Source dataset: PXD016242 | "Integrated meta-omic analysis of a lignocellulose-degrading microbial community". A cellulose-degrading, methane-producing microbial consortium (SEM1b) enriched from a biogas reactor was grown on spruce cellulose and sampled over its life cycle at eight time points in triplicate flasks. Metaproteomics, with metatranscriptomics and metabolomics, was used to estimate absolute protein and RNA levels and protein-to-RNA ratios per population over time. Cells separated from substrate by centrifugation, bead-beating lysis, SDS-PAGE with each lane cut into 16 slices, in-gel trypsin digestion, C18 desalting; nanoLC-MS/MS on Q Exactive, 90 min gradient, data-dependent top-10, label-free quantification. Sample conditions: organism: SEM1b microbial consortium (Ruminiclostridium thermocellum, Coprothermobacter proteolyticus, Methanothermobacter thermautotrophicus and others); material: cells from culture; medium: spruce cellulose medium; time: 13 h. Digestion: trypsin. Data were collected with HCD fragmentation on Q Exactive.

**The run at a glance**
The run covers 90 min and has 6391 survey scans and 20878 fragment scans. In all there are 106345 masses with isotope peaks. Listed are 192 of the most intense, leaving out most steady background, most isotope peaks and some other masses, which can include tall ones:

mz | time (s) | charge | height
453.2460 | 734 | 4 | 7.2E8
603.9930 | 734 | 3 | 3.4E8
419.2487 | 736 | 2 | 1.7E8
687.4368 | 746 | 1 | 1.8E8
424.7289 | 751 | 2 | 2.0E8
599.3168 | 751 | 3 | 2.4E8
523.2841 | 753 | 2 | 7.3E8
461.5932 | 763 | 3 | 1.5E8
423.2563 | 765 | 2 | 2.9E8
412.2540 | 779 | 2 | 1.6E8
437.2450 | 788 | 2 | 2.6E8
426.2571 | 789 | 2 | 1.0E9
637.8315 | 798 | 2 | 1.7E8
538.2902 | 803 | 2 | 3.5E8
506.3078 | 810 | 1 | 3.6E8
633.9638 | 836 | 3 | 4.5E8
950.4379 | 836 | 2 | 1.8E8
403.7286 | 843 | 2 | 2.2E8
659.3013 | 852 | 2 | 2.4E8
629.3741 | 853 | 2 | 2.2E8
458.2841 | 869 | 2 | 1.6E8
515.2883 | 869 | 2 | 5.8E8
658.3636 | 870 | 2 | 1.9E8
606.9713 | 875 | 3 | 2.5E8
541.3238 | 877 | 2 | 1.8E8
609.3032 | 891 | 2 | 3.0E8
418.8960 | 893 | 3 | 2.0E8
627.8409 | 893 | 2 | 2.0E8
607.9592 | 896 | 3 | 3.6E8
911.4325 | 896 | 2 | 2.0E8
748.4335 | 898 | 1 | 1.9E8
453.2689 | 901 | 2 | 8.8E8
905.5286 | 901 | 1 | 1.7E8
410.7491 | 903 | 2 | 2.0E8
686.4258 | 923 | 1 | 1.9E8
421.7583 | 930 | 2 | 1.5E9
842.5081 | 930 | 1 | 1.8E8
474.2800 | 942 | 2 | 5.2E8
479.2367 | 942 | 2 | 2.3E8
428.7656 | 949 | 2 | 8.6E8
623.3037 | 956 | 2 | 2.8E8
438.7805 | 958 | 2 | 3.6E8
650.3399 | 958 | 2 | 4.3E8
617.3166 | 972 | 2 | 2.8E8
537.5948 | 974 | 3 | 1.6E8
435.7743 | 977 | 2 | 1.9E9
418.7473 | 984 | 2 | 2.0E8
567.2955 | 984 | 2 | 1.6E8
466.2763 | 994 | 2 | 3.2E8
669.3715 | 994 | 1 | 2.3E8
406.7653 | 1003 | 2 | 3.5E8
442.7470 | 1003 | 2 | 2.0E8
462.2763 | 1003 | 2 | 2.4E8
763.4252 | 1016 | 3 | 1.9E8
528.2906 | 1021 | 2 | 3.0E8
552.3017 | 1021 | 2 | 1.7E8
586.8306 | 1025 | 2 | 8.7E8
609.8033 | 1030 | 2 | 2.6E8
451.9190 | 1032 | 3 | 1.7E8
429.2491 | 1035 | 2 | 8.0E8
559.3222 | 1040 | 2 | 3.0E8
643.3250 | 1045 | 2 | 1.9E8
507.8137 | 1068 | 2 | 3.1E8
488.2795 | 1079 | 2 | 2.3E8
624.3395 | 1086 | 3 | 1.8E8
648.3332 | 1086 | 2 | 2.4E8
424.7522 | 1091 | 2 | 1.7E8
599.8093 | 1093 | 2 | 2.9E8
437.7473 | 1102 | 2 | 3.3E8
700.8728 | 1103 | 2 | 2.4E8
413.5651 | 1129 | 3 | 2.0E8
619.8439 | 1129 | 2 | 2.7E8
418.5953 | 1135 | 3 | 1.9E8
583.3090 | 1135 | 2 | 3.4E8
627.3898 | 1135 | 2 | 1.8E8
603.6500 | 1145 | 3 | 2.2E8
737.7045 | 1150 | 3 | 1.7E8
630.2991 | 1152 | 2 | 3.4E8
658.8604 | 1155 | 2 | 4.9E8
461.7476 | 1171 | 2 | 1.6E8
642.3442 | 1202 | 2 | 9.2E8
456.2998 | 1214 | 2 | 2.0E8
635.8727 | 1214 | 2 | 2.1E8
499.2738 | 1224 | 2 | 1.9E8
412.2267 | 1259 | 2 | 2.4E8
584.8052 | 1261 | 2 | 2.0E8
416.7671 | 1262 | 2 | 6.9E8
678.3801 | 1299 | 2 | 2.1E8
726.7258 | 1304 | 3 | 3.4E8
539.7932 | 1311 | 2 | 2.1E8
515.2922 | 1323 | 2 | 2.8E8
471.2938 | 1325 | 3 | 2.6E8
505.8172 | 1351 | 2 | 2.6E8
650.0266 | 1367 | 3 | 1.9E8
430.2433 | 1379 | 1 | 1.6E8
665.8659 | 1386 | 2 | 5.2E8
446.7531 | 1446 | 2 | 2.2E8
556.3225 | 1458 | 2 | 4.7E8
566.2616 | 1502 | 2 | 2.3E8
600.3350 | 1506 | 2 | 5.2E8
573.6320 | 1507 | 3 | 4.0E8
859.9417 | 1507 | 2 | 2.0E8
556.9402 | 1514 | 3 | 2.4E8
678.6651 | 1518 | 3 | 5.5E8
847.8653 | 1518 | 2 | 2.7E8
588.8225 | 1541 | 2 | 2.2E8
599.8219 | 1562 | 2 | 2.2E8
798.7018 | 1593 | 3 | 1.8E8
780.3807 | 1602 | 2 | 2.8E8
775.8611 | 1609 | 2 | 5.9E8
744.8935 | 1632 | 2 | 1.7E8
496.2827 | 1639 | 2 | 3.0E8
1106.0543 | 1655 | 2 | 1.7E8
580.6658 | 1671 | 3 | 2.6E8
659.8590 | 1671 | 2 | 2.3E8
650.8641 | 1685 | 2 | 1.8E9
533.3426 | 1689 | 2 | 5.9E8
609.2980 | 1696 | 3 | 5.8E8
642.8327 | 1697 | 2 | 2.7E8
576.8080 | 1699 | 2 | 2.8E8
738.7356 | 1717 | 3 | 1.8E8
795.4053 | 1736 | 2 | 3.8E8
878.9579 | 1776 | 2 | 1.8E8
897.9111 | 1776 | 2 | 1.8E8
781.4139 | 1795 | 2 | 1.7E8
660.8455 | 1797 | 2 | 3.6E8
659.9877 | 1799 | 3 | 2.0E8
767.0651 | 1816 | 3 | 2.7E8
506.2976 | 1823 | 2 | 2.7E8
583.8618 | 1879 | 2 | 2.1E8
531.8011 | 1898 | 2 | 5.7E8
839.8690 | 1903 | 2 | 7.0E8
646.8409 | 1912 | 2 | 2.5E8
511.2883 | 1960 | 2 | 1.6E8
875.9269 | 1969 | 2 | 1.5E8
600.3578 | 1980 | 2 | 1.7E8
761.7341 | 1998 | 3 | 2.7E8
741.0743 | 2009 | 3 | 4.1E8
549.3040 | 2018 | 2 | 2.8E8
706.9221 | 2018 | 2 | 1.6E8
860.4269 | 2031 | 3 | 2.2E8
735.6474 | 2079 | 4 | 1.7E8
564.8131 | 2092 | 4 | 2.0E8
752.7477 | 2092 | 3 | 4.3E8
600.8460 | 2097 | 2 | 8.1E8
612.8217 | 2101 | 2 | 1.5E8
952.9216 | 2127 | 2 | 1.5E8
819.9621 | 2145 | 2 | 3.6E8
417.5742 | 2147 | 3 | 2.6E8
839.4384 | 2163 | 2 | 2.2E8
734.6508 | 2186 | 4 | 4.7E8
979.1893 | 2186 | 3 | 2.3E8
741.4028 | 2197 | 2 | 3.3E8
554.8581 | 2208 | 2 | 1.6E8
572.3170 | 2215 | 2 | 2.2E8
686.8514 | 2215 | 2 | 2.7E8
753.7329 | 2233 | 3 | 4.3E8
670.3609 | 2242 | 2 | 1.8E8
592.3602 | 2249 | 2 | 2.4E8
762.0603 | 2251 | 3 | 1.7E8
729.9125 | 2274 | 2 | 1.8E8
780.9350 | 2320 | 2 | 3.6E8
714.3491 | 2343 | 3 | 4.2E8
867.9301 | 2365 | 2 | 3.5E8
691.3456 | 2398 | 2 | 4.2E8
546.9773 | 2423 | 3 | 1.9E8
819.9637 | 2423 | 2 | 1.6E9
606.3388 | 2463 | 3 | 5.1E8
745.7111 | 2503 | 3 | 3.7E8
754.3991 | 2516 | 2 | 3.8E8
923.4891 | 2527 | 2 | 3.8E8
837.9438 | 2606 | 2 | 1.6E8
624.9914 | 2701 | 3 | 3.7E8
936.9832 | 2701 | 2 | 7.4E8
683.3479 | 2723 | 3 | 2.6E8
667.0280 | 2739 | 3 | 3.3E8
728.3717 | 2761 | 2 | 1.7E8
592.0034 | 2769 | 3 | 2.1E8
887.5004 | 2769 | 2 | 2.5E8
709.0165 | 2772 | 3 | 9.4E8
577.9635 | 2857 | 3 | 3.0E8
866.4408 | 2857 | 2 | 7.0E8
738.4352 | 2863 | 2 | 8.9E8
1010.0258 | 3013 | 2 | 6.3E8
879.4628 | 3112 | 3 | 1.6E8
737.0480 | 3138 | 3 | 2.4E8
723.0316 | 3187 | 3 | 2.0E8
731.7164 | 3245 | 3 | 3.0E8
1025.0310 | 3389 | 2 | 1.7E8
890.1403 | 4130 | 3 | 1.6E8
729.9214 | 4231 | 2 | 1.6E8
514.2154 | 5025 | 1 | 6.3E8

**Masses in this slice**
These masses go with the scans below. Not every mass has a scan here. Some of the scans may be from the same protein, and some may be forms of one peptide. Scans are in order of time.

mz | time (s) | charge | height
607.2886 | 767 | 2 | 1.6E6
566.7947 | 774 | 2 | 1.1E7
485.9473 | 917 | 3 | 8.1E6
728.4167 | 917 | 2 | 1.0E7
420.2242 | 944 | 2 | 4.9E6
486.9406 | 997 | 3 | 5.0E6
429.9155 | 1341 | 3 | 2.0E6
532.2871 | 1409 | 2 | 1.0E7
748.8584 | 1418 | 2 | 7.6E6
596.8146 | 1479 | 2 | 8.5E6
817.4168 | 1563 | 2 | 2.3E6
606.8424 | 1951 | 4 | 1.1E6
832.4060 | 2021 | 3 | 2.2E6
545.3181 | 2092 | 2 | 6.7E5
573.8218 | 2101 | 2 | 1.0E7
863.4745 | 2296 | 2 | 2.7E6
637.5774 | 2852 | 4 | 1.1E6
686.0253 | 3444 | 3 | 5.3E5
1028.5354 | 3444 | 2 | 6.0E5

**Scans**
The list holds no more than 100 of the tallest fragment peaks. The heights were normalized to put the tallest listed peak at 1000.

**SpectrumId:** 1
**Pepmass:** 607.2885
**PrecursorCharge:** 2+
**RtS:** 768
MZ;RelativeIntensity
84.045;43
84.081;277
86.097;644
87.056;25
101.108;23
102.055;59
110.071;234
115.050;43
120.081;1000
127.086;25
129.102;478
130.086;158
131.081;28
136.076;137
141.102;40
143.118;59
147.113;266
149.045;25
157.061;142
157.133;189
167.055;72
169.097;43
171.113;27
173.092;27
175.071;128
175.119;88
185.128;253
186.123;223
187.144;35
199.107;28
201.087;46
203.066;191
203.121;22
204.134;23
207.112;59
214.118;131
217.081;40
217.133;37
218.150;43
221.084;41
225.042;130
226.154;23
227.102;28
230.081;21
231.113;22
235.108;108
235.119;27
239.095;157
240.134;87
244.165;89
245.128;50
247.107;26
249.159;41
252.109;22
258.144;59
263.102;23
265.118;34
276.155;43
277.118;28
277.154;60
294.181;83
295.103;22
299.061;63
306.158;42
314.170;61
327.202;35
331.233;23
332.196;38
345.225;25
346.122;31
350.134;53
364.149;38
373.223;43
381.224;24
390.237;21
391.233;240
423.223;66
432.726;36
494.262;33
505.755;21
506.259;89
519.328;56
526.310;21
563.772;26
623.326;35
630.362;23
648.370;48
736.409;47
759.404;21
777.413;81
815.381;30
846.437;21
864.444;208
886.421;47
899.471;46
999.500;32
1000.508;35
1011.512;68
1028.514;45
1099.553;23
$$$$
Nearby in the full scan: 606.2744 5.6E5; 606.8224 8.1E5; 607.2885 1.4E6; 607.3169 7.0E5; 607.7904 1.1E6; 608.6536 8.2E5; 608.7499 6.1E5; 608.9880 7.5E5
Interpreted peaks: 147.113 (y1), 294.181 (y2), 391.233 (y3), 519.328 (y4), 648.370 (y5), 777.413 (y6), 864.444 (y7), 432.726 (y7++), 1011.512 (y8), 506.259 (y8++), 563.772 (y9++), 203.066 (b2), 350.134 (b3), 129.102 (y1-H2O), 130.086 (y1-NH3), 277.154 (y2-NH3), 373.223 (y3-H2O), 630.362 (y5-H2O), 759.404 (y6-H2O), 846.437 (y7-H2O), 175.071 (a2), 346.122 (internal-SEE), 364.149 (internal-FSE), 84.045 (imm E-H2O), 84.081 (imm K-NH3), 101.108 (imm K), 102.055 (imm E), 120.081 (imm F)
Best hit: SDFSEEKPFK, probability 0.99
From: S-inosyl-L-homocysteine hydrolase (MTH_1636, O27673, Methanothermobacter thermautotrophicus)
Further peaks fit a co-eluting peptide: IAEYLQNHPK [z=2] - 185.128 (b2), 244.165 (y2), 314.170 (b3), 381.224 (y3), 623.326 (y5), 736.409 (y6), 899.471 (y7), 1028.514 (y8), 1099.553 (y9)

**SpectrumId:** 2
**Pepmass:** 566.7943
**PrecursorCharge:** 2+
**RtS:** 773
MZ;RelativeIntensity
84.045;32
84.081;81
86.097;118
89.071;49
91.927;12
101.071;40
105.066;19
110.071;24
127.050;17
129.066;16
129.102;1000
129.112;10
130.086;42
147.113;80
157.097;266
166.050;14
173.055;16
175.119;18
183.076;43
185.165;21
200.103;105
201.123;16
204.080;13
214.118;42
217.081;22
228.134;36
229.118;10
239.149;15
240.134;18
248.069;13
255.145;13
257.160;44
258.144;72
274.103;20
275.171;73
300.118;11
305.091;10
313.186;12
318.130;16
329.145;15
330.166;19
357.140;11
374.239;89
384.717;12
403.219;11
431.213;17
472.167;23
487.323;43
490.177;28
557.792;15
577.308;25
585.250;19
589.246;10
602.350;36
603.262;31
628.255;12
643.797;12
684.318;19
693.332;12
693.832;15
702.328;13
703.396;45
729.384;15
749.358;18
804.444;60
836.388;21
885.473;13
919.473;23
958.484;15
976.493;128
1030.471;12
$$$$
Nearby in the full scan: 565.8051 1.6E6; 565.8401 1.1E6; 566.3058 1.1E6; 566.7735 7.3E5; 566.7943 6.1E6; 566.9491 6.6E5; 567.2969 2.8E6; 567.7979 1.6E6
Interpreted peaks: 147.113 (y1), 275.171 (y2), 374.239 (y3), 487.323 (y4), 602.350 (y5), 703.396 (y6), 804.444 (y7), 919.473 (y8), 976.493 (y9), 157.097 (b2), 214.118 (b3), 329.145 (b4), 130.086 (y1-NH3), 257.160 (y2-H2O), 258.144 (y2-NH3), 958.484 (y9-H2O), 628.255 (b7-H2O), 129.102 (a2), 557.792 (precursor-H2O++), 173.055 (internal-GD), 201.123 (internal-DI-CO), 217.081 (internal-DT), 228.134 (internal-VQ), 229.118 (internal-DI), 274.103 (internal-GDT), 300.118 (internal-DTT-H2O), 318.130 (internal-DTT), 330.166 (internal-TDI), 431.213 (internal-TTDI), 84.045 (imm Q-NH3), 84.081 (imm K-NH3), 86.097 (imm L/I), 101.071 (imm Q)
Best hit: GVGDTTDIVQK, probability 0.99
From: Histidine--tRNA ligase (hisS, A3DF35, Acetivibrio thermocellus)

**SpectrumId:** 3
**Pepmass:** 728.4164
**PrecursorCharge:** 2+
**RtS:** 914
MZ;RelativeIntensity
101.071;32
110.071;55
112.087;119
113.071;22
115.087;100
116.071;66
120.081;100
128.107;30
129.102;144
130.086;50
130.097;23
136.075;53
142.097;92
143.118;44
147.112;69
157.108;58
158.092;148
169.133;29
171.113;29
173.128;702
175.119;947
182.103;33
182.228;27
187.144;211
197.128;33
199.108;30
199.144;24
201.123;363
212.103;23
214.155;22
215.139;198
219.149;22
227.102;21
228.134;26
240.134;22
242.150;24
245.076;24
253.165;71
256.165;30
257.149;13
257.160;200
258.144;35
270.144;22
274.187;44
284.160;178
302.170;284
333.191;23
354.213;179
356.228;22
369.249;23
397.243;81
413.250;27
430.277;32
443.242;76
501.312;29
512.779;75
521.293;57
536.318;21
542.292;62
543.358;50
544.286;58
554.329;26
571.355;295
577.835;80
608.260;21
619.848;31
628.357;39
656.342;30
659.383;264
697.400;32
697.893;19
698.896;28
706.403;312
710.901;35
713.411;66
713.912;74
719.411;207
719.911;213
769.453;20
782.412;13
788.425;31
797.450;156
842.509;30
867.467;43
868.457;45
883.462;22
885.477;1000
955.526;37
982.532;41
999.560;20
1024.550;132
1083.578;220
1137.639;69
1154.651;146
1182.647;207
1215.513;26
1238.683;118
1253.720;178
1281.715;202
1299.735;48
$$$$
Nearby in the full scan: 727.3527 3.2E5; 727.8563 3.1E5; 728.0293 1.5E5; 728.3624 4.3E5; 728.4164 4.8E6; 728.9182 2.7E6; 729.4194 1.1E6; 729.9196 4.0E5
Interpreted peaks: 175.119 (y1), 274.187 (y2), 430.277 (y4), 501.312 (y5), 659.383 (y7), 788.425 (y8), 885.477 (y9), 443.242 (y9++), 521.293 (y10++), 1154.651 (y11), 577.835 (y11++), 628.357 (y12++), 201.123 (b2), 302.170 (b3), 571.355 (b5), 797.450 (b7), 955.526 (b9), 1083.578 (b11), 542.292 (b11++), 1182.647 (b12), 1281.715 (b13), 157.108 (y1-H2O), 158.092 (y1-NH3), 257.160 (y2-NH3), 356.228 (y3-NH3), 413.250 (y4-NH3), 867.467 (y9-H2O), 868.457 (y9-NH3), 1024.550 (y10-NH3), 512.779 (y10-NH3++), 1137.639 (y11-NH3), 1238.683 (y12-NH3), 619.848 (y12-NH3++), 284.160 (b3-H2O), 397.243 (b4-H2O), 554.329 (b5-NH3), 173.128 (a2), 543.358 (a5), 769.453 (a7), 1253.720 (a13), 719.411 (precursor-H2O++), 187.144 (internal-IT-CO), 197.128 (internal-IT-H2O), 199.108 (internal-PE-CO), 199.144 (internal-VV), 215.139 (internal-IT), 227.102 (internal-PE), 228.134 (internal-AGV), 256.165 (internal-GVV), 112.087 (imm R-NH3), 719.911 (precursor-H2O++ isotope)
Best hit: SITLRPEGTAGVVR, probability 0.85 or SLTLRPEGTAGVVR, probability 0.15
From: Histidine--tRNA ligase (hisS, A3DF35, Acetivibrio thermocellus)

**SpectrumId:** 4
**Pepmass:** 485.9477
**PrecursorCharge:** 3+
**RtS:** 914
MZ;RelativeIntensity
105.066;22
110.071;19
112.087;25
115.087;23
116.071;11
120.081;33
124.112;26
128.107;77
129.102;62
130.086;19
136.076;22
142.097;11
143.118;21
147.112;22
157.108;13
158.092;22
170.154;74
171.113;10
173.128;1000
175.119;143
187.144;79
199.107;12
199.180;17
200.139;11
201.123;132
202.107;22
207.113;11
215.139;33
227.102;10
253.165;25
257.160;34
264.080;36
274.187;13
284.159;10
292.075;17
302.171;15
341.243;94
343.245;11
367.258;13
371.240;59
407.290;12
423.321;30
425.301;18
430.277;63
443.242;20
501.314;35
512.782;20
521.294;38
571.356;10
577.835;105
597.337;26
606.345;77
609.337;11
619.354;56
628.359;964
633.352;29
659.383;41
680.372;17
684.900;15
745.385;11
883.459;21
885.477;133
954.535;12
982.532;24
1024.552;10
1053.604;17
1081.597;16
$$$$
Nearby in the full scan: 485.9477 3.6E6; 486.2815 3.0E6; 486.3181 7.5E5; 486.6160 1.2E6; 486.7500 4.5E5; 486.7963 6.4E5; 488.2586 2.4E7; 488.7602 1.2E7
The same neutral mass as scan 3, in a different charge state and at about the same time. The peaks in common include that scan's y4, y5, y7, y9, y9++, y10++, y11++ and y12++.
Interpreted peaks: 175.119 (y1), 274.187 (y2), 430.277 (y4), 501.314 (y5), 659.383 (y7), 885.477 (y9), 443.242 (y9++), 521.294 (y10++), 577.835 (y11++), 628.359 (y12++), 684.900 (y13++), 201.123 (b2), 302.171 (b3), 571.356 (b5), 157.108 (y1-H2O), 158.092 (y1-NH3), 257.160 (y2-NH3), 1024.552 (y10-NH3), 512.782 (y10-NH3++), 619.354 (y12-H2O++), 284.159 (b3-H2O), 173.128 (a2), 187.144 (internal-IT-CO), 199.107 (internal-PE-CO), 215.139 (internal-IT), 227.102 (internal-PE), 371.240 (internal-TLR), 112.087 (imm R-NH3)
Best hit: SITLRPEGTAGVVR, probability 0.85 or SLTLRPEGTAGVVR, probability 0.15
From: Histidine--tRNA ligase (hisS, A3DF35, Acetivibrio thermocellus)

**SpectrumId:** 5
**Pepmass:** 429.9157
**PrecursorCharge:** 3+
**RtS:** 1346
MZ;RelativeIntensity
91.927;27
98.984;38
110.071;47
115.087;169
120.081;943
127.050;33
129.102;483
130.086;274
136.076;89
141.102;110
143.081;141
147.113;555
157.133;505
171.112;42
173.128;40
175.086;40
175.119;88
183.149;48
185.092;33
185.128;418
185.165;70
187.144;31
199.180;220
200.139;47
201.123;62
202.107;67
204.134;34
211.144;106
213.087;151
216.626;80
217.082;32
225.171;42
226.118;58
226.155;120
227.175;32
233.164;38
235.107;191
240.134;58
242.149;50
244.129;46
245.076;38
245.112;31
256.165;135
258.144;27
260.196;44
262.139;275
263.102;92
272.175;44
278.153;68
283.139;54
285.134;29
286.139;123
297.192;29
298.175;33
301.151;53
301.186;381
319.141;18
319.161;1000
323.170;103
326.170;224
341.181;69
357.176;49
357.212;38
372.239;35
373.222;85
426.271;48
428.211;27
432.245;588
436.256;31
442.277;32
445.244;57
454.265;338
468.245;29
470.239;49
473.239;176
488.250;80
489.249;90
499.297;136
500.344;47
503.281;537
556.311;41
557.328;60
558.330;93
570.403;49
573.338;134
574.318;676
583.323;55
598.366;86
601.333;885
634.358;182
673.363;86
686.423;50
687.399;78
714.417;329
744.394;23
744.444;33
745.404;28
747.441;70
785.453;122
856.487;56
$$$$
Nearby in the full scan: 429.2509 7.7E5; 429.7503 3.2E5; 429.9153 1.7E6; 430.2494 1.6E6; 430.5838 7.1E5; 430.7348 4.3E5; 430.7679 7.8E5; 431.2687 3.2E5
Interpreted peaks: 147.113 (y1), 262.139 (y2), 319.161 (y3), 432.245 (y4), 216.626 (y4++), 503.281 (y5), 574.318 (y6), 687.399 (y7), 226.155 (b2), 341.181 (b3), 454.265 (b4), 601.333 (b5), 714.417 (b6), 785.453 (b7), 856.487 (b8), 129.102 (y1-H2O), 130.086 (y1-NH3), 244.129 (y2-H2O), 245.112 (y2-NH3), 301.151 (y3-H2O), 556.311 (y6-H2O), 323.170 (b3-H2O), 436.256 (b4-H2O), 583.323 (b5-H2O), 426.271 (a4), 573.338 (a5), 686.423 (a6), 115.087 (internal-AA-CO), 143.081 (internal-AA), 157.133 (internal-IA-CO), 171.112 (internal-IG), 185.092 (internal-PD-CO), 185.128 (internal-IA), 213.087 (internal-PD), 242.149 (internal-AIG), 256.165 (internal-IAA), 286.139 (internal-IGD), 326.170 (internal-PDI), 357.176 (internal-AIGD), 473.239 (internal-PDIF), 120.081 (imm F)
Best hit: KPDIFIAAIGDK, probability 0.99
From: Histidine--tRNA ligase (hisS, A3DF35, Acetivibrio thermocellus)

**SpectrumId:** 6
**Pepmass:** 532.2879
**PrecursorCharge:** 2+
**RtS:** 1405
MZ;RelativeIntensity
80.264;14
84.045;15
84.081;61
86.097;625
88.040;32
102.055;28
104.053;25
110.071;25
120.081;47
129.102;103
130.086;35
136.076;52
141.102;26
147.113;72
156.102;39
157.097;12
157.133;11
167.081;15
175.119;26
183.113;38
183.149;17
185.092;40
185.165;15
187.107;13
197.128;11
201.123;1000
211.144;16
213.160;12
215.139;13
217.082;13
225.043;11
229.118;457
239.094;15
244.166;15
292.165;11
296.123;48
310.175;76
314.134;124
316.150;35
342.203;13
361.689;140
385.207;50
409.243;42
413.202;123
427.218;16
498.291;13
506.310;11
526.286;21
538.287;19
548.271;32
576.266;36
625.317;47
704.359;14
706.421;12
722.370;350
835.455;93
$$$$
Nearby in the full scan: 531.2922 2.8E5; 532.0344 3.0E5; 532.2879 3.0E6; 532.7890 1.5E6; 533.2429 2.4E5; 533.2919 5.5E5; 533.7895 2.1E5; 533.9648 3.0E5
Interpreted peaks: 147.113 (y1), 310.175 (y2), 409.243 (y3), 538.287 (y4), 625.317 (y5), 722.370 (y6), 361.689 (y6++), 835.455 (y7), 229.118 (b2), 342.203 (b3), 526.286 (b5), 129.102 (y1-H2O), 130.086 (y1-NH3), 292.165 (y2-H2O), 704.359 (y6-H2O), 88.040 (a1), 201.123 (a2), 498.291 (a5), 157.097 (internal-PS-CO), 167.081 (internal-PS-H2O), 183.149 (internal-LP-CO), 185.092 (internal-PS), 211.144 (internal-LP), 217.082 (internal-SE), 296.123 (internal-PSE-H2O), 314.134 (internal-PSE), 316.150 (internal-SEV), 413.202 (internal-PSEV), 427.218 (internal-LPSE), 576.266 (internal-PSEVY), 84.045 (imm E-H2O), 84.081 (imm K-NH3), 86.097 (imm L/I), 102.055 (imm E), 136.076 (imm Y)
Best hit: DILPSEVYK, probability 0.99
From: Histidine--tRNA ligase (hisS, A3DF35, Acetivibrio thermocellus)

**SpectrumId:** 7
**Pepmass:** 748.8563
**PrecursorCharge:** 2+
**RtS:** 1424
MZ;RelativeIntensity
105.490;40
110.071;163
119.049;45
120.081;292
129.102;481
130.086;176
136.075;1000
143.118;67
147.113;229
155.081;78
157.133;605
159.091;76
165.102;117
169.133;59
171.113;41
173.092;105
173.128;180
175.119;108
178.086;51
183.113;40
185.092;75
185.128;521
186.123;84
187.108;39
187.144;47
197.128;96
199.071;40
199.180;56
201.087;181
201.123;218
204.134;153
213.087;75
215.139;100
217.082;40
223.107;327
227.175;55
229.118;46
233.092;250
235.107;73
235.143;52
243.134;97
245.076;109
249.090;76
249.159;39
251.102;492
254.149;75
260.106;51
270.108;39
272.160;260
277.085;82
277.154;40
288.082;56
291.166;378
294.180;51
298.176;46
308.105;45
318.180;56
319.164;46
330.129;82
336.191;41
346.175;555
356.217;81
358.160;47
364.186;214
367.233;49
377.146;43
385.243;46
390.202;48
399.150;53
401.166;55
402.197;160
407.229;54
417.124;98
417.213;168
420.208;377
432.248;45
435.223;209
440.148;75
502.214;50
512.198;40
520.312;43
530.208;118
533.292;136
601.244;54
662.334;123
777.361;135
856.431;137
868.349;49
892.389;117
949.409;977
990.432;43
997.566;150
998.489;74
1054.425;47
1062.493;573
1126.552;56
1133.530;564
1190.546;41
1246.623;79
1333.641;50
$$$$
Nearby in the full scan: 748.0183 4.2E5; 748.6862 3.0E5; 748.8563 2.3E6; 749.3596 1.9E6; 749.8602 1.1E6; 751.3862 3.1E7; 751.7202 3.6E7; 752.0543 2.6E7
Interpreted peaks: 147.113 (y1), 204.134 (y2), 291.166 (y3), 420.208 (y4), 533.292 (y5), 662.334 (y6), 777.361 (y7), 892.389 (y8), 949.409 (y9), 1062.493 (y10), 1133.530 (y11), 1246.623 (y12), 1333.641 (y13), 251.102 (b2), 364.186 (b3), 435.223 (b4), 129.102 (y1-H2O), 130.086 (y1-NH3), 186.123 (y2-H2O), 187.108 (y2-NH3), 402.197 (y4-H2O), 233.092 (b2-H2O), 346.175 (b3-H2O), 417.213 (b4-H2O), 223.107 (a2), 336.191 (a3), 407.229 (a4), 143.118 (internal-LG-CO), 157.133 (internal-IA-CO), 171.113 (internal-LG), 173.128 (internal-SI-CO), 183.113 (internal-SI-H2O), 185.128 (internal-IA), 199.071 (internal-ES-H2O), 201.123 (internal-SI), 215.139 (internal-EI-CO), 217.082 (internal-ES), 243.134 (internal-EI), 245.076 (internal-DE), 254.149 (internal-SIA-H2O), 272.160 (internal-SIA), 288.082 (internal-GDD), 358.160 (internal-DEI), 385.243 (internal-SIAL), 401.166 (internal-LGDD), 417.124 (internal-GDDE), 136.075 (imm Y)
Best hit: YSIALGDDEIESGK, probability 0.99
From: Histidine--tRNA ligase (hisS, A3DF35, Acetivibrio thermocellus)

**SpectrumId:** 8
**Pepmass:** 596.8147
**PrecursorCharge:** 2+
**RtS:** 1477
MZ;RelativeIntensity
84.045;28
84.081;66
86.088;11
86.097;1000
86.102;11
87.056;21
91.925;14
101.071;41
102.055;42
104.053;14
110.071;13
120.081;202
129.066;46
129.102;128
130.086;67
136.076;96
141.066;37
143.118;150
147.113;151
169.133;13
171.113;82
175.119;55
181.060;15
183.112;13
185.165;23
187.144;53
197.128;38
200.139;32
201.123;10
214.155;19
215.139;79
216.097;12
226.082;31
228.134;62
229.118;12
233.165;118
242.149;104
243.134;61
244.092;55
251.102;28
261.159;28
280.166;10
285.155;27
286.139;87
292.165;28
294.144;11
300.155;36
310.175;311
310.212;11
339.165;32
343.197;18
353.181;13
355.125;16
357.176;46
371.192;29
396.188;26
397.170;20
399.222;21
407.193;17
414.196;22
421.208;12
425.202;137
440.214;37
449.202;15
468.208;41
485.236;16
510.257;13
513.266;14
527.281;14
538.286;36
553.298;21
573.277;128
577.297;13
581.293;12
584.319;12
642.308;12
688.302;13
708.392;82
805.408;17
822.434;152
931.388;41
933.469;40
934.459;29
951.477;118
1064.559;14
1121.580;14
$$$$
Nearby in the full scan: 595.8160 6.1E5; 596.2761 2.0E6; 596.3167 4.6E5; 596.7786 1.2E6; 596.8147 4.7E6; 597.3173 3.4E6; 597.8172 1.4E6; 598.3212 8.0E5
Interpreted peaks: 147.113 (y1), 310.175 (y2), 425.202 (y3), 538.286 (y4), 708.392 (y6), 822.434 (y7), 951.477 (y8), 1064.559 (y9), 1121.580 (y10), 129.066 (b2), 242.149 (b3), 371.192 (b4), 485.236 (b5), 129.102 (y1-H2O), 130.086 (y1-NH3), 292.165 (y2-H2O), 407.193 (y3-H2O), 577.297 (y5-H2O), 805.408 (y7-NH3), 933.469 (y8-H2O), 934.459 (y8-NH3), 353.181 (b4-H2O), 468.208 (b5-NH3), 581.293 (b6-NH3), 101.071 (a2), 214.155 (a3), 343.197 (a4), 143.118 (internal-GL-CO), 171.113 (internal-GL), 200.139 (internal-NL-CO), 201.123 (internal-ID-CO), 215.139 (internal-LE-CO), 216.097 (internal-EN-CO), 226.082 (internal-EN-H2O), 228.134 (internal-NL), 229.118 (internal-ID), 243.134 (internal-LE), 244.092 (internal-EN), 285.155 (internal-NLG), 286.139 (internal-GID), 300.155 (internal-GLE), 339.165 (internal-LEN-H2O), 357.176 (internal-LEN), 399.222 (internal-LGID), 414.196 (internal-GLEN), 449.202 (internal-GIDY), 84.045 (imm E-H2O), 84.081 (imm K-NH3), 86.097 (imm L/I), 87.056 (imm N), 102.055 (imm E), 136.076 (imm Y)
Best hit: AGLENLGIDYK, probability 0.99
From: Histidine--tRNA ligase (hisS, A3DF35, Acetivibrio thermocellus)

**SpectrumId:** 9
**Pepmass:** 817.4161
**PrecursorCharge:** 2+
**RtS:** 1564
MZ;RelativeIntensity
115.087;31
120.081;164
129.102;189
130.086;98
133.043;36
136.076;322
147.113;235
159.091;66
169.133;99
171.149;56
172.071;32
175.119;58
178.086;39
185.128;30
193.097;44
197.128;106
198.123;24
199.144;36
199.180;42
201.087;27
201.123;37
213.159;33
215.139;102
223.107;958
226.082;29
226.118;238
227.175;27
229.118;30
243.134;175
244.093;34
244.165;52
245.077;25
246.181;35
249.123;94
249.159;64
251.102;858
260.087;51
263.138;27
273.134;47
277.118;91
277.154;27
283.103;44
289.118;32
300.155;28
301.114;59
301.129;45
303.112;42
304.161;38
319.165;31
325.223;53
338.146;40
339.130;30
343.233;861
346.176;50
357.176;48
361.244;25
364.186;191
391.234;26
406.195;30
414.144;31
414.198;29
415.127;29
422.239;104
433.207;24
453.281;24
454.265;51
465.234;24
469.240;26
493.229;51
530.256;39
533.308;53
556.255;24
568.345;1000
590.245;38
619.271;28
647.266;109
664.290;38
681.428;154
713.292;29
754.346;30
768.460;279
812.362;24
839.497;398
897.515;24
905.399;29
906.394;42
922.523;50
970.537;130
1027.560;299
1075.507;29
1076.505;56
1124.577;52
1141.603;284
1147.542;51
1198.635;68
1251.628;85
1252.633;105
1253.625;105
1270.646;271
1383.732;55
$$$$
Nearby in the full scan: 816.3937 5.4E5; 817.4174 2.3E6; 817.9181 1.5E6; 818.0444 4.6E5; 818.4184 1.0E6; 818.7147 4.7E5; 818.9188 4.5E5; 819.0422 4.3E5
Interpreted peaks: 147.113 (y1), 246.181 (y2), 343.233 (y3), 568.345 (y5), 681.428 (y6), 768.460 (y7), 839.497 (y8), 970.537 (y9), 1027.560 (y10), 1141.603 (y11), 1270.646 (y12), 1383.732 (y13), 251.102 (b2), 364.186 (b3), 493.229 (b4), 664.290 (b6), 129.102 (y1-H2O), 130.086 (y1-NH3), 325.223 (y3-H2O), 453.281 (y4-H2O), 454.265 (y4-NH3), 1124.577 (y11-NH3), 1252.633 (y12-H2O), 1253.625 (y12-NH3), 346.176 (b3-H2O), 590.245 (b5-NH3), 647.266 (b6-NH3), 223.107 (a2), 465.234 (a4), 169.133 (internal-PV-CO), 172.071 (internal-NG), 197.128 (internal-PV), 198.123 (internal-PQ-CO), 201.123 (internal-SL), 215.139 (internal-IE-CO), 226.082 (internal-EN-H2O), 226.118 (internal-PQ), 243.134 (internal-IE), 244.093 (internal-EN), 249.159 (internal-YI-CO), 277.154 (internal-YI), 283.103 (internal-ENG-H2O), 301.114 (internal-ENG), 303.112 (internal-NGM), 357.176 (internal-IEN), 406.195 (internal-YIE), 414.198 (internal-IENG), 422.239 (internal-PQPV), 136.076 (imm Y)
Best hit: SYIENGMASLPQPVK, probability 0.99
From: Histidine--tRNA ligase (hisS, A3DF35, Acetivibrio thermocellus)

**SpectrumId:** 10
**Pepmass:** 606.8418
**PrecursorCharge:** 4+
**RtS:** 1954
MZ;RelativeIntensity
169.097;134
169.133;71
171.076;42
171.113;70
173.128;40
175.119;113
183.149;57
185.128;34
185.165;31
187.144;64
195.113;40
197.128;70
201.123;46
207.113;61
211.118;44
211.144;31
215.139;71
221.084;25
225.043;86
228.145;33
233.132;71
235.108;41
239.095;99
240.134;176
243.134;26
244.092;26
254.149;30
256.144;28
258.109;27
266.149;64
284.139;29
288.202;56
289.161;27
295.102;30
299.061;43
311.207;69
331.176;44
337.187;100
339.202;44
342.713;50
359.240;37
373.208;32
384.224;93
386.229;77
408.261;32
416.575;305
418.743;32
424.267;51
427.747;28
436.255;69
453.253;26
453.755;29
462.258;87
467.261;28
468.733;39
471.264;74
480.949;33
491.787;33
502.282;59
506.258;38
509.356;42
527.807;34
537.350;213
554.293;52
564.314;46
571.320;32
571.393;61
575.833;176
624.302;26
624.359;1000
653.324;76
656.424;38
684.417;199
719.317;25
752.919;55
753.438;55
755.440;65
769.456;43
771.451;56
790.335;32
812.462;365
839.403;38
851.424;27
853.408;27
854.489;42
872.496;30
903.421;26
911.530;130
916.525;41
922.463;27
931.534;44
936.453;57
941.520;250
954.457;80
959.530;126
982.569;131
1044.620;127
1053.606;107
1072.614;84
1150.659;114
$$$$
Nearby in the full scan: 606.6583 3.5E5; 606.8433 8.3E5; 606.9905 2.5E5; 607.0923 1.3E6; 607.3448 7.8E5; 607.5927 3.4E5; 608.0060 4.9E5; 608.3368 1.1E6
Interpreted peaks: 175.119 (y1), 753.438 (y6), 854.489 (y7), 427.747 (y7++), 941.520 (y8), 471.264 (y8++), 527.807 (y9++), 564.314 (y20++++), 171.113 (b2), 384.224 (b5), 418.743 (y7-H2O++), 462.258 (y8-H2O++)
Best hit: GLAAADRIFEVLNISTEVRPPR, probability 0.70
From: ABC-type multidrug transport system, ATPase and permease component (Anamo_0320, I4BUM0, Acetomicrobium mobile), if the peptide is right

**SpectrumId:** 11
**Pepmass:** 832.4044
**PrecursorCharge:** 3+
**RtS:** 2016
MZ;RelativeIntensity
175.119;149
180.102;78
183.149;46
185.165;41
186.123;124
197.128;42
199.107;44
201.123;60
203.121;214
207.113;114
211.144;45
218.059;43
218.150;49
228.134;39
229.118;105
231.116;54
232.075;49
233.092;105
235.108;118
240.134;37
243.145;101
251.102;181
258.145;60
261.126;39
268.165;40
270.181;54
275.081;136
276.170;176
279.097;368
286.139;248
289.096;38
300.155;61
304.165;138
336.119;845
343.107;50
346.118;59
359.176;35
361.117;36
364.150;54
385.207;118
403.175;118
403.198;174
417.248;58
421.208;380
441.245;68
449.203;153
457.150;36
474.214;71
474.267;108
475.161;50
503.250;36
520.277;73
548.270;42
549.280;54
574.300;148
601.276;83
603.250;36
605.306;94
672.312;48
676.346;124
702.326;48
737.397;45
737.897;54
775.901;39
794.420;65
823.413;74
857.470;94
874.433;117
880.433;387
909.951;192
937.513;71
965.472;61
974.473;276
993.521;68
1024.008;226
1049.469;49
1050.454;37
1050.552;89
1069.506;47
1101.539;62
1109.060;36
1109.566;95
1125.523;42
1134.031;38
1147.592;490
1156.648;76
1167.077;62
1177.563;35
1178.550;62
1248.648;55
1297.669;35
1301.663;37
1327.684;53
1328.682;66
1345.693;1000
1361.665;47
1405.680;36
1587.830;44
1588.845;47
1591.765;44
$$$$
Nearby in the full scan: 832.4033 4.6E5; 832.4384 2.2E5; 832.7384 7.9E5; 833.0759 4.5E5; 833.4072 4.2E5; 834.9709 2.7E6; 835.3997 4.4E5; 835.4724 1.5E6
Interpreted peaks: 175.119 (y1), 304.165 (y2), 417.248 (y3), 474.267 (y4), 605.306 (y5), 676.346 (y6), 823.413 (y7), 880.433 (y8), 993.521 (y9), 1147.592 (y11), 574.300 (y11++), 1248.648 (y12), 1345.693 (y13), 737.397 (y14++), 1587.830 (y16), 794.420 (y16++), 874.433 (y17++), 909.951 (y18++), 974.473 (y19++), 1024.008 (y20++), 1109.060 (y22++), 279.097 (b2), 336.119 (b3), 449.203 (b4), 548.270 (b5), 1327.684 (y13-H2O), 965.472 (y19-H2O++), 251.102 (a2), 421.208 (a4), 520.277 (a5), 186.123 (internal-GK), 199.107 (internal-PT), 201.123 (internal-VE-CO), 218.059 (internal-C(cam)G), 228.134 (internal-GIG), 229.118 (internal-VE), 232.075 (internal-AC(cam)), 243.145 (internal-GGK), 268.165 (internal-PGI), 270.181 (internal-GLV), 275.081 (internal-C(cam)GG), 286.139 (internal-DGL), 289.096 (internal-AC(cam)G), 300.155 (internal-VEA), 343.107 (internal-EAC(cam)-H2O), 346.118 (internal-AC(cam)GG), 361.117 (internal-EAC(cam)), 385.207 (internal-DGLV), 403.175 (internal-C(cam)GGK), 737.897 (y14++ isotope), 1328.682 (y13-H2O isotope), 1588.845 (y16 isotope)
Best hit: YDGLVEAC(cam)GGKPTPGIGFAMGLER, probability 0.99
From: Histidine--tRNA ligase (hisS, A3DF35, Acetivibrio thermocellus)

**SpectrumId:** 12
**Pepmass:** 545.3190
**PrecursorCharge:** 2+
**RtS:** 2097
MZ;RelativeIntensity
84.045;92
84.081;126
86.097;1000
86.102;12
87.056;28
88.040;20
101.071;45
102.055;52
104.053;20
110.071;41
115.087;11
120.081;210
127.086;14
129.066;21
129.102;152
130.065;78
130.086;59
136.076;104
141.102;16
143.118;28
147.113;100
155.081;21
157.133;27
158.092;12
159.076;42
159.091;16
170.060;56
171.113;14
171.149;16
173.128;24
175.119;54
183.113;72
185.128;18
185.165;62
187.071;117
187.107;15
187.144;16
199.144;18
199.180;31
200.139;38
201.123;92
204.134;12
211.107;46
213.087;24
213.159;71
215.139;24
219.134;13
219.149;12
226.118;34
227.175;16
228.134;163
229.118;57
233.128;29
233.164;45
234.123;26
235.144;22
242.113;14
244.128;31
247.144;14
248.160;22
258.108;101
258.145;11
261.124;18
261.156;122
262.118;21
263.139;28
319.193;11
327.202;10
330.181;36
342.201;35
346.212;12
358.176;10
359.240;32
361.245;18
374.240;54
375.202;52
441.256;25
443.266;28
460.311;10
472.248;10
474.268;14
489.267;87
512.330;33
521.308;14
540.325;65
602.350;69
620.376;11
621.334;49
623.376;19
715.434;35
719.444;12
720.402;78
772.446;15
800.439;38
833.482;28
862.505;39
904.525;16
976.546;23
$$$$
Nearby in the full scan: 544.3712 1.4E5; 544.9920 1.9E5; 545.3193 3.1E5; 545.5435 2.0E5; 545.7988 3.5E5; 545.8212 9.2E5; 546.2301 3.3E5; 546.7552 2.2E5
Interpreted peaks: 147.113 (y1), 261.156 (y2), 374.240 (y3), 489.267 (y4), 602.350 (y5), 715.434 (y6), 862.505 (y7), 976.546 (y8), 228.134 (b2), 375.202 (b3), 129.102 (y1-H2O), 130.086 (y1-NH3), 244.128 (y2-NH3), 211.107 (b2-NH3), 358.176 (b3-NH3), 200.139 (a2), 199.180 (internal-LI-CO), 201.123 (internal-ID-CO), 227.175 (internal-LI), 229.118 (internal-ID), 234.123 (internal-NF-CO), 262.118 (internal-NF), 342.201 (internal-LID), 84.081 (imm K-NH3), 86.097 (imm L/I), 87.056 (imm N), 88.040 (imm D), 120.081 (imm F)
Best hit: INFLIDINK, probability 0.99
From: Flagellar Assembly Protein A N-terminal region domain-containing protein (Cst_c07250, L7VMP2, Thermoclostridium stercorarium)

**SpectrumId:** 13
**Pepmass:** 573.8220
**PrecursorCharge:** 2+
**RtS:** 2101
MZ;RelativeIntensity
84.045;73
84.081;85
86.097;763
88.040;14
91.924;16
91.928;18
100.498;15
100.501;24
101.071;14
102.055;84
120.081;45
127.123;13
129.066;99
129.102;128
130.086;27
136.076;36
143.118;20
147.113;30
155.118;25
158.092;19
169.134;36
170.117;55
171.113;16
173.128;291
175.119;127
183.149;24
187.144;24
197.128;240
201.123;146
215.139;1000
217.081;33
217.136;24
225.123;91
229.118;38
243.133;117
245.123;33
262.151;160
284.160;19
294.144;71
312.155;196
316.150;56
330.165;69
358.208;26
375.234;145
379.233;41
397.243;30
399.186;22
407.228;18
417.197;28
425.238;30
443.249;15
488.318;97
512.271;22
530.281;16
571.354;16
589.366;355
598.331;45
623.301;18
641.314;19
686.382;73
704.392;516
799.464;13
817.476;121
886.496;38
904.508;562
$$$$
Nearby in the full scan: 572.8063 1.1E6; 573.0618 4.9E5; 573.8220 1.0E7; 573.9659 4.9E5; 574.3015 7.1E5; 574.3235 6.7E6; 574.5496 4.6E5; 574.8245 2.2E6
Interpreted peaks: 175.119 (y1), 262.151 (y2), 375.234 (y3), 488.318 (y4), 589.366 (y5), 704.392 (y6), 817.476 (y7), 904.508 (y8), 243.133 (b2), 330.165 (b3), 443.249 (b4), 158.092 (y1-NH3), 245.123 (y2-NH3), 358.208 (y3-NH3), 571.354 (y5-H2O), 686.382 (y6-H2O), 799.464 (y7-H2O), 886.496 (y8-H2O), 225.123 (b2-H2O), 312.155 (b3-H2O), 425.238 (b4-H2O), 641.314 (b6-H2O), 102.055 (a1), 215.139 (a2), 173.128 (internal-IS-CO), 201.123 (internal-IS), 217.081 (internal-DT), 229.118 (internal-LD), 316.150 (internal-SLD), 417.197 (internal-SLDT), 84.045 (imm E-H2O), 86.097 (imm L/I), 88.040 (imm D)
Best hit: EISLDTLISR, probability 0.99
From: Histidine--tRNA ligase (hisS, A3DF35, Acetivibrio thermocellus)

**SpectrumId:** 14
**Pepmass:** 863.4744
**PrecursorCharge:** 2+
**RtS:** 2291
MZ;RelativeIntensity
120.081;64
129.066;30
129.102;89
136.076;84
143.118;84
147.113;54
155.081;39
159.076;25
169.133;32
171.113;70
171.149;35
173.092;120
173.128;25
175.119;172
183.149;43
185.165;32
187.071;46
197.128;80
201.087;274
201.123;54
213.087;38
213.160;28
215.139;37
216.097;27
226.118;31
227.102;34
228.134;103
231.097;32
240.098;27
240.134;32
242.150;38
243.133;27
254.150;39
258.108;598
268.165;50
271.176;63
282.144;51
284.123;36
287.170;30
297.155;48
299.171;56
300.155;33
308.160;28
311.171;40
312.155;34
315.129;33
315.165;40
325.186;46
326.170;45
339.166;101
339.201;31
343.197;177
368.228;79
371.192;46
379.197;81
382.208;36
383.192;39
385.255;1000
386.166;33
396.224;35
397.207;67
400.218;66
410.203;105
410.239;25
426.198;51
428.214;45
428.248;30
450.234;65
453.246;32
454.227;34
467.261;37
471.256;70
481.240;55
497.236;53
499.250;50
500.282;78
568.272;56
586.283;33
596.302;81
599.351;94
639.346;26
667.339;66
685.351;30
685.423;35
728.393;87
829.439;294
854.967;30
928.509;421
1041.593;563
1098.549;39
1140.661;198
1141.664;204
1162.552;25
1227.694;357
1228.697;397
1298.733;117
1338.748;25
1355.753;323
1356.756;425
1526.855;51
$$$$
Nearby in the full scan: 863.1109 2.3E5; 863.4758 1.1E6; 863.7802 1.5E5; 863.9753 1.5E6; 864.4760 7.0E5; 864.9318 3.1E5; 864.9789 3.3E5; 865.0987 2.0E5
Interpreted peaks: 175.119 (y1), 385.255 (y3), 500.282 (y4), 599.351 (y5), 728.393 (y6), 829.439 (y7), 928.509 (y8), 1041.593 (y9), 1140.661 (y10), 1227.694 (y11), 1298.733 (y12), 1355.753 (y13), 201.087 (b2), 258.108 (b3), 371.192 (b4), 428.214 (b5), 499.250 (b6), 586.283 (b7), 685.351 (b8), 271.176 (y2-NH3), 368.228 (y3-NH3), 240.098 (b3-H2O), 410.203 (b5-H2O), 481.240 (b6-H2O), 568.272 (b7-H2O), 667.339 (b8-H2O), 173.092 (a2), 343.197 (a4), 400.218 (a5), 471.256 (a6), 129.066 (internal-GA), 143.118 (internal-GL-CO), 159.076 (internal-AS), 171.113 (internal-GL), 173.128 (internal-VT-CO), 185.165 (internal-VI-CO), 187.071 (internal-EG), 201.123 (internal-VT), 213.087 (internal-DP), 213.160 (internal-VI), 216.097 (internal-GAS), 228.134 (internal-GLG), 231.097 (internal-TE), 242.150 (internal-LGA), 282.144 (internal-EGL-H2O), 299.171 (internal-GLGA), 300.155 (internal-EGL), 312.155 (internal-VDP), 315.165 (internal-GASV), 326.170 (internal-DPI), 1141.664 (y10 isotope), 1228.697 (y11 isotope), 1356.756 (y13 isotope)
Best hit: AEGLGASVIVTEVDPIR, probability 0.99
From: S-inosyl-L-homocysteine hydrolase (MTH_1636, O27673, Methanothermobacter thermautotrophicus)

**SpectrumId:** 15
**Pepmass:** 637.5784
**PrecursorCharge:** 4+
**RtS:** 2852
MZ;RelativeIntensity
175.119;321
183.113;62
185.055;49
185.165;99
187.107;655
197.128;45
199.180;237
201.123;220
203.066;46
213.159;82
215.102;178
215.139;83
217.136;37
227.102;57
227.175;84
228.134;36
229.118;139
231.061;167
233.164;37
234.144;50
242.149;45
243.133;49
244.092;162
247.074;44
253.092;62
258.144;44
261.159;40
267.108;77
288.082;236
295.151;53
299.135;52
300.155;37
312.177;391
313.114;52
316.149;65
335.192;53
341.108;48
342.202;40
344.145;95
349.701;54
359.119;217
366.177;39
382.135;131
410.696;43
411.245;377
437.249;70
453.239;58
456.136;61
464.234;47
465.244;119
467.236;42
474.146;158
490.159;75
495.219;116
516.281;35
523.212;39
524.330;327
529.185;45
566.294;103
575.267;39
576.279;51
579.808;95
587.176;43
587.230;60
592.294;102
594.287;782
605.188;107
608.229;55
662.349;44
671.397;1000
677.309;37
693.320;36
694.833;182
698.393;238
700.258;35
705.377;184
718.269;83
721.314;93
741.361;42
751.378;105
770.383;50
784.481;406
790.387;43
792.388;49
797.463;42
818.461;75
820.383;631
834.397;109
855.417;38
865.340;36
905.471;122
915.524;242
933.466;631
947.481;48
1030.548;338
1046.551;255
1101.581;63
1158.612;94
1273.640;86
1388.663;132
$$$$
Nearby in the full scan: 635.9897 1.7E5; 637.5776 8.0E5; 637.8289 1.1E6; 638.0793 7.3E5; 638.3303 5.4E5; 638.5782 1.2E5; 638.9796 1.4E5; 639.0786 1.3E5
Interpreted peaks: 175.119 (y1), 312.177 (y2), 411.245 (y3), 524.330 (y4), 671.397 (y5), 784.481 (y6), 915.524 (y7), 1030.548 (y8), 1101.581 (y9), 1158.612 (y10), 579.808 (y10++), 1273.640 (y11), 1388.663 (y12), 694.833 (y12++), 751.378 (y13++), 213.159 (b2), 465.244 (b4), 594.287 (b5), 820.383 (b7), 410.696 (b7++), 933.466 (b8), 467.236 (b8++), 1046.551 (b9), 295.151 (y2-NH3), 576.279 (b5-H2O), 185.165 (a2), 437.249 (a4), 566.294 (a5), 792.388 (a7), 905.471 (a8), 199.180 (internal-IL-CO), 201.123 (internal-LD-CO), 203.066 (internal-DD-CO), 215.139 (internal-EI-CO), 227.102 (internal-EP), 227.175 (internal-IL), 229.118 (internal-LD), 231.061 (internal-DD), 233.164 (internal-IF-CO), 243.133 (internal-EI), 244.092 (internal-DGA), 247.074 (internal-DM), 253.092 (internal-DH), 261.159 (internal-IF), 267.108 (internal-HE), 288.082 (internal-DDG), 342.202 (internal-LID), 344.145 (internal-IDD), 359.119 (internal-DDGA), 366.177 (internal-LDH), 382.135 (internal-DHE), 495.219 (internal-LDHE)
Best hit: VLDHEPEILIDDGADMIFLVHR, probability 0.99
From: S-inosyl-L-homocysteine hydrolase (MTH_1636, O27673, Methanothermobacter thermautotrophicus)

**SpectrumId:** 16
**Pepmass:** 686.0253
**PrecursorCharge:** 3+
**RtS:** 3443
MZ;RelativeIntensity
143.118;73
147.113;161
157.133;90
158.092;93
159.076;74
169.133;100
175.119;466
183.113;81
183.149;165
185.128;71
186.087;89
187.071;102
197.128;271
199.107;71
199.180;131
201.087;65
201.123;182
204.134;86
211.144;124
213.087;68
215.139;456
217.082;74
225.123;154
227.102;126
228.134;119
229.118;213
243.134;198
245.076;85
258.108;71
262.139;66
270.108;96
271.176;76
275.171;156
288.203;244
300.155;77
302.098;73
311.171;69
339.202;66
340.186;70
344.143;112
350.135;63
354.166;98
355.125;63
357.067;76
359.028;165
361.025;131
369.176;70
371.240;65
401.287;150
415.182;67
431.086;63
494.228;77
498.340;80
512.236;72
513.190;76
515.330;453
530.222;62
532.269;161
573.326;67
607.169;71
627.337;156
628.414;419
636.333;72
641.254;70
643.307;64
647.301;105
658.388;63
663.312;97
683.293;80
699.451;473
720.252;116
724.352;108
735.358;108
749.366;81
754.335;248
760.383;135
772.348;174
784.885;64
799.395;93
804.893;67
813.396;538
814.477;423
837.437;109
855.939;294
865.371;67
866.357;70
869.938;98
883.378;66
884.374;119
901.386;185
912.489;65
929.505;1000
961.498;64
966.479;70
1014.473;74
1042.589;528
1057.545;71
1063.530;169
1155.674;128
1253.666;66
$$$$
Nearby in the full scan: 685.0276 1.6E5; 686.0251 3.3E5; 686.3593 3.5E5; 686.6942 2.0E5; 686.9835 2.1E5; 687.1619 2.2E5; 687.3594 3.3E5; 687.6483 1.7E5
Interpreted peaks: 175.119 (y1), 288.203 (y2), 401.287 (y3), 515.330 (y4), 628.414 (y5), 699.451 (y6), 814.477 (y7), 929.505 (y8), 1042.589 (y9), 1155.674 (y10), 243.134 (b2), 772.348 (b8), 901.386 (b9), 1014.473 (b10), 158.092 (y1-NH3), 271.176 (y2-NH3), 225.123 (b2-H2O), 354.166 (b3-H2O), 512.236 (b5-H2O), 683.293 (b7-H2O), 754.335 (b8-H2O), 883.378 (b9-H2O), 215.139 (a2), 157.133 (internal-AL-CO), 159.076 (internal-GT), 185.128 (internal-AL), 186.087 (internal-NA), 187.071 (internal-EG), 201.087 (internal-AE), 201.123 (internal-LD-CO), 228.134 (internal-LN), 229.118 (internal-LD), 300.155 (internal-LEG), 302.098 (internal-DDA), 344.143 (internal-LDD), 415.182 (internal-LDDA)
Best hit: ELEGTGNAEILDDALNILR, probability 0.99
From: DNA primase DnaG (dnaG, O26977, Methanothermobacter thermautotrophicus)

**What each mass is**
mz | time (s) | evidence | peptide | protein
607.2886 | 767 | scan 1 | SDFSEEKPFK | MTH_1636
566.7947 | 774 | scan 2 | GVGDTTDIVQK | hisS
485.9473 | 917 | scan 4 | SITLRPEGTAGVVR | hisS
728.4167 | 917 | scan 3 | SITLRPEGTAGVVR | hisS
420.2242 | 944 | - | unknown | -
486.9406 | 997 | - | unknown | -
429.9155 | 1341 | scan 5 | KPDIFIAAIGDK | hisS
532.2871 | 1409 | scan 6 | DILPSEVYK | hisS
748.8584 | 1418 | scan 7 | YSIALGDDEIESGK | hisS
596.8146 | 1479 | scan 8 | AGLENLGIDYK | hisS
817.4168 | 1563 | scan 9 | SYIENGMASLPQPVK | hisS
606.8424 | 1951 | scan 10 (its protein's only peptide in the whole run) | GLAAADRIFEVLNISTEVRPPR (uncertain) | ABC-type multidrug transport system, ATPase and permease component (I4BUM0), if the peptide is right (rests on one peptide)
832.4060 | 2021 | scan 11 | YDGLVEAC(cam)GGKPTPGIGFAMGLER | hisS
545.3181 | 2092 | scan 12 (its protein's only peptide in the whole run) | INFLIDINK | Flagellar Assembly Protein A N-terminal region domain-containing protein (L7VMP2) (rests on one peptide)
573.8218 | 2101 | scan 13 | EISLDTLISR | hisS
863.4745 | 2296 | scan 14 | AEGLGASVIVTEVDPIR | MTH_1636
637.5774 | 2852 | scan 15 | VLDHEPEILIDDGADMIFLVHR | MTH_1636
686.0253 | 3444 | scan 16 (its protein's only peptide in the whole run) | ELEGTGNAEILDDALNILR | dnaG (rests on one peptide)
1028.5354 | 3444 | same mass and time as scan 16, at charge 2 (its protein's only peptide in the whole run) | ELEGTGNAEILDDALNILR | dnaG (rests on one peptide)

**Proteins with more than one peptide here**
- Scans 1, 14 and 15: 3 peptides of S-inosyl-L-homocysteine hydrolase (MTH_1636, O27673, Methanothermobacter thermautotrophicus). These scans cover residues 33-42, 113-134 and 225-241 of its 417 residues.
- Scans 2, 3, 4, 5, 6, 7, 8, 9, 11 and 13: 9 peptides of Histidine--tRNA ligase (hisS, A3DF35, Acetivibrio thermocellus). These scans cover residues 11-19, 53-63, 75-103, 240-250, 286-309, 326-337, 379-392 and 405-414 of its 417 residues.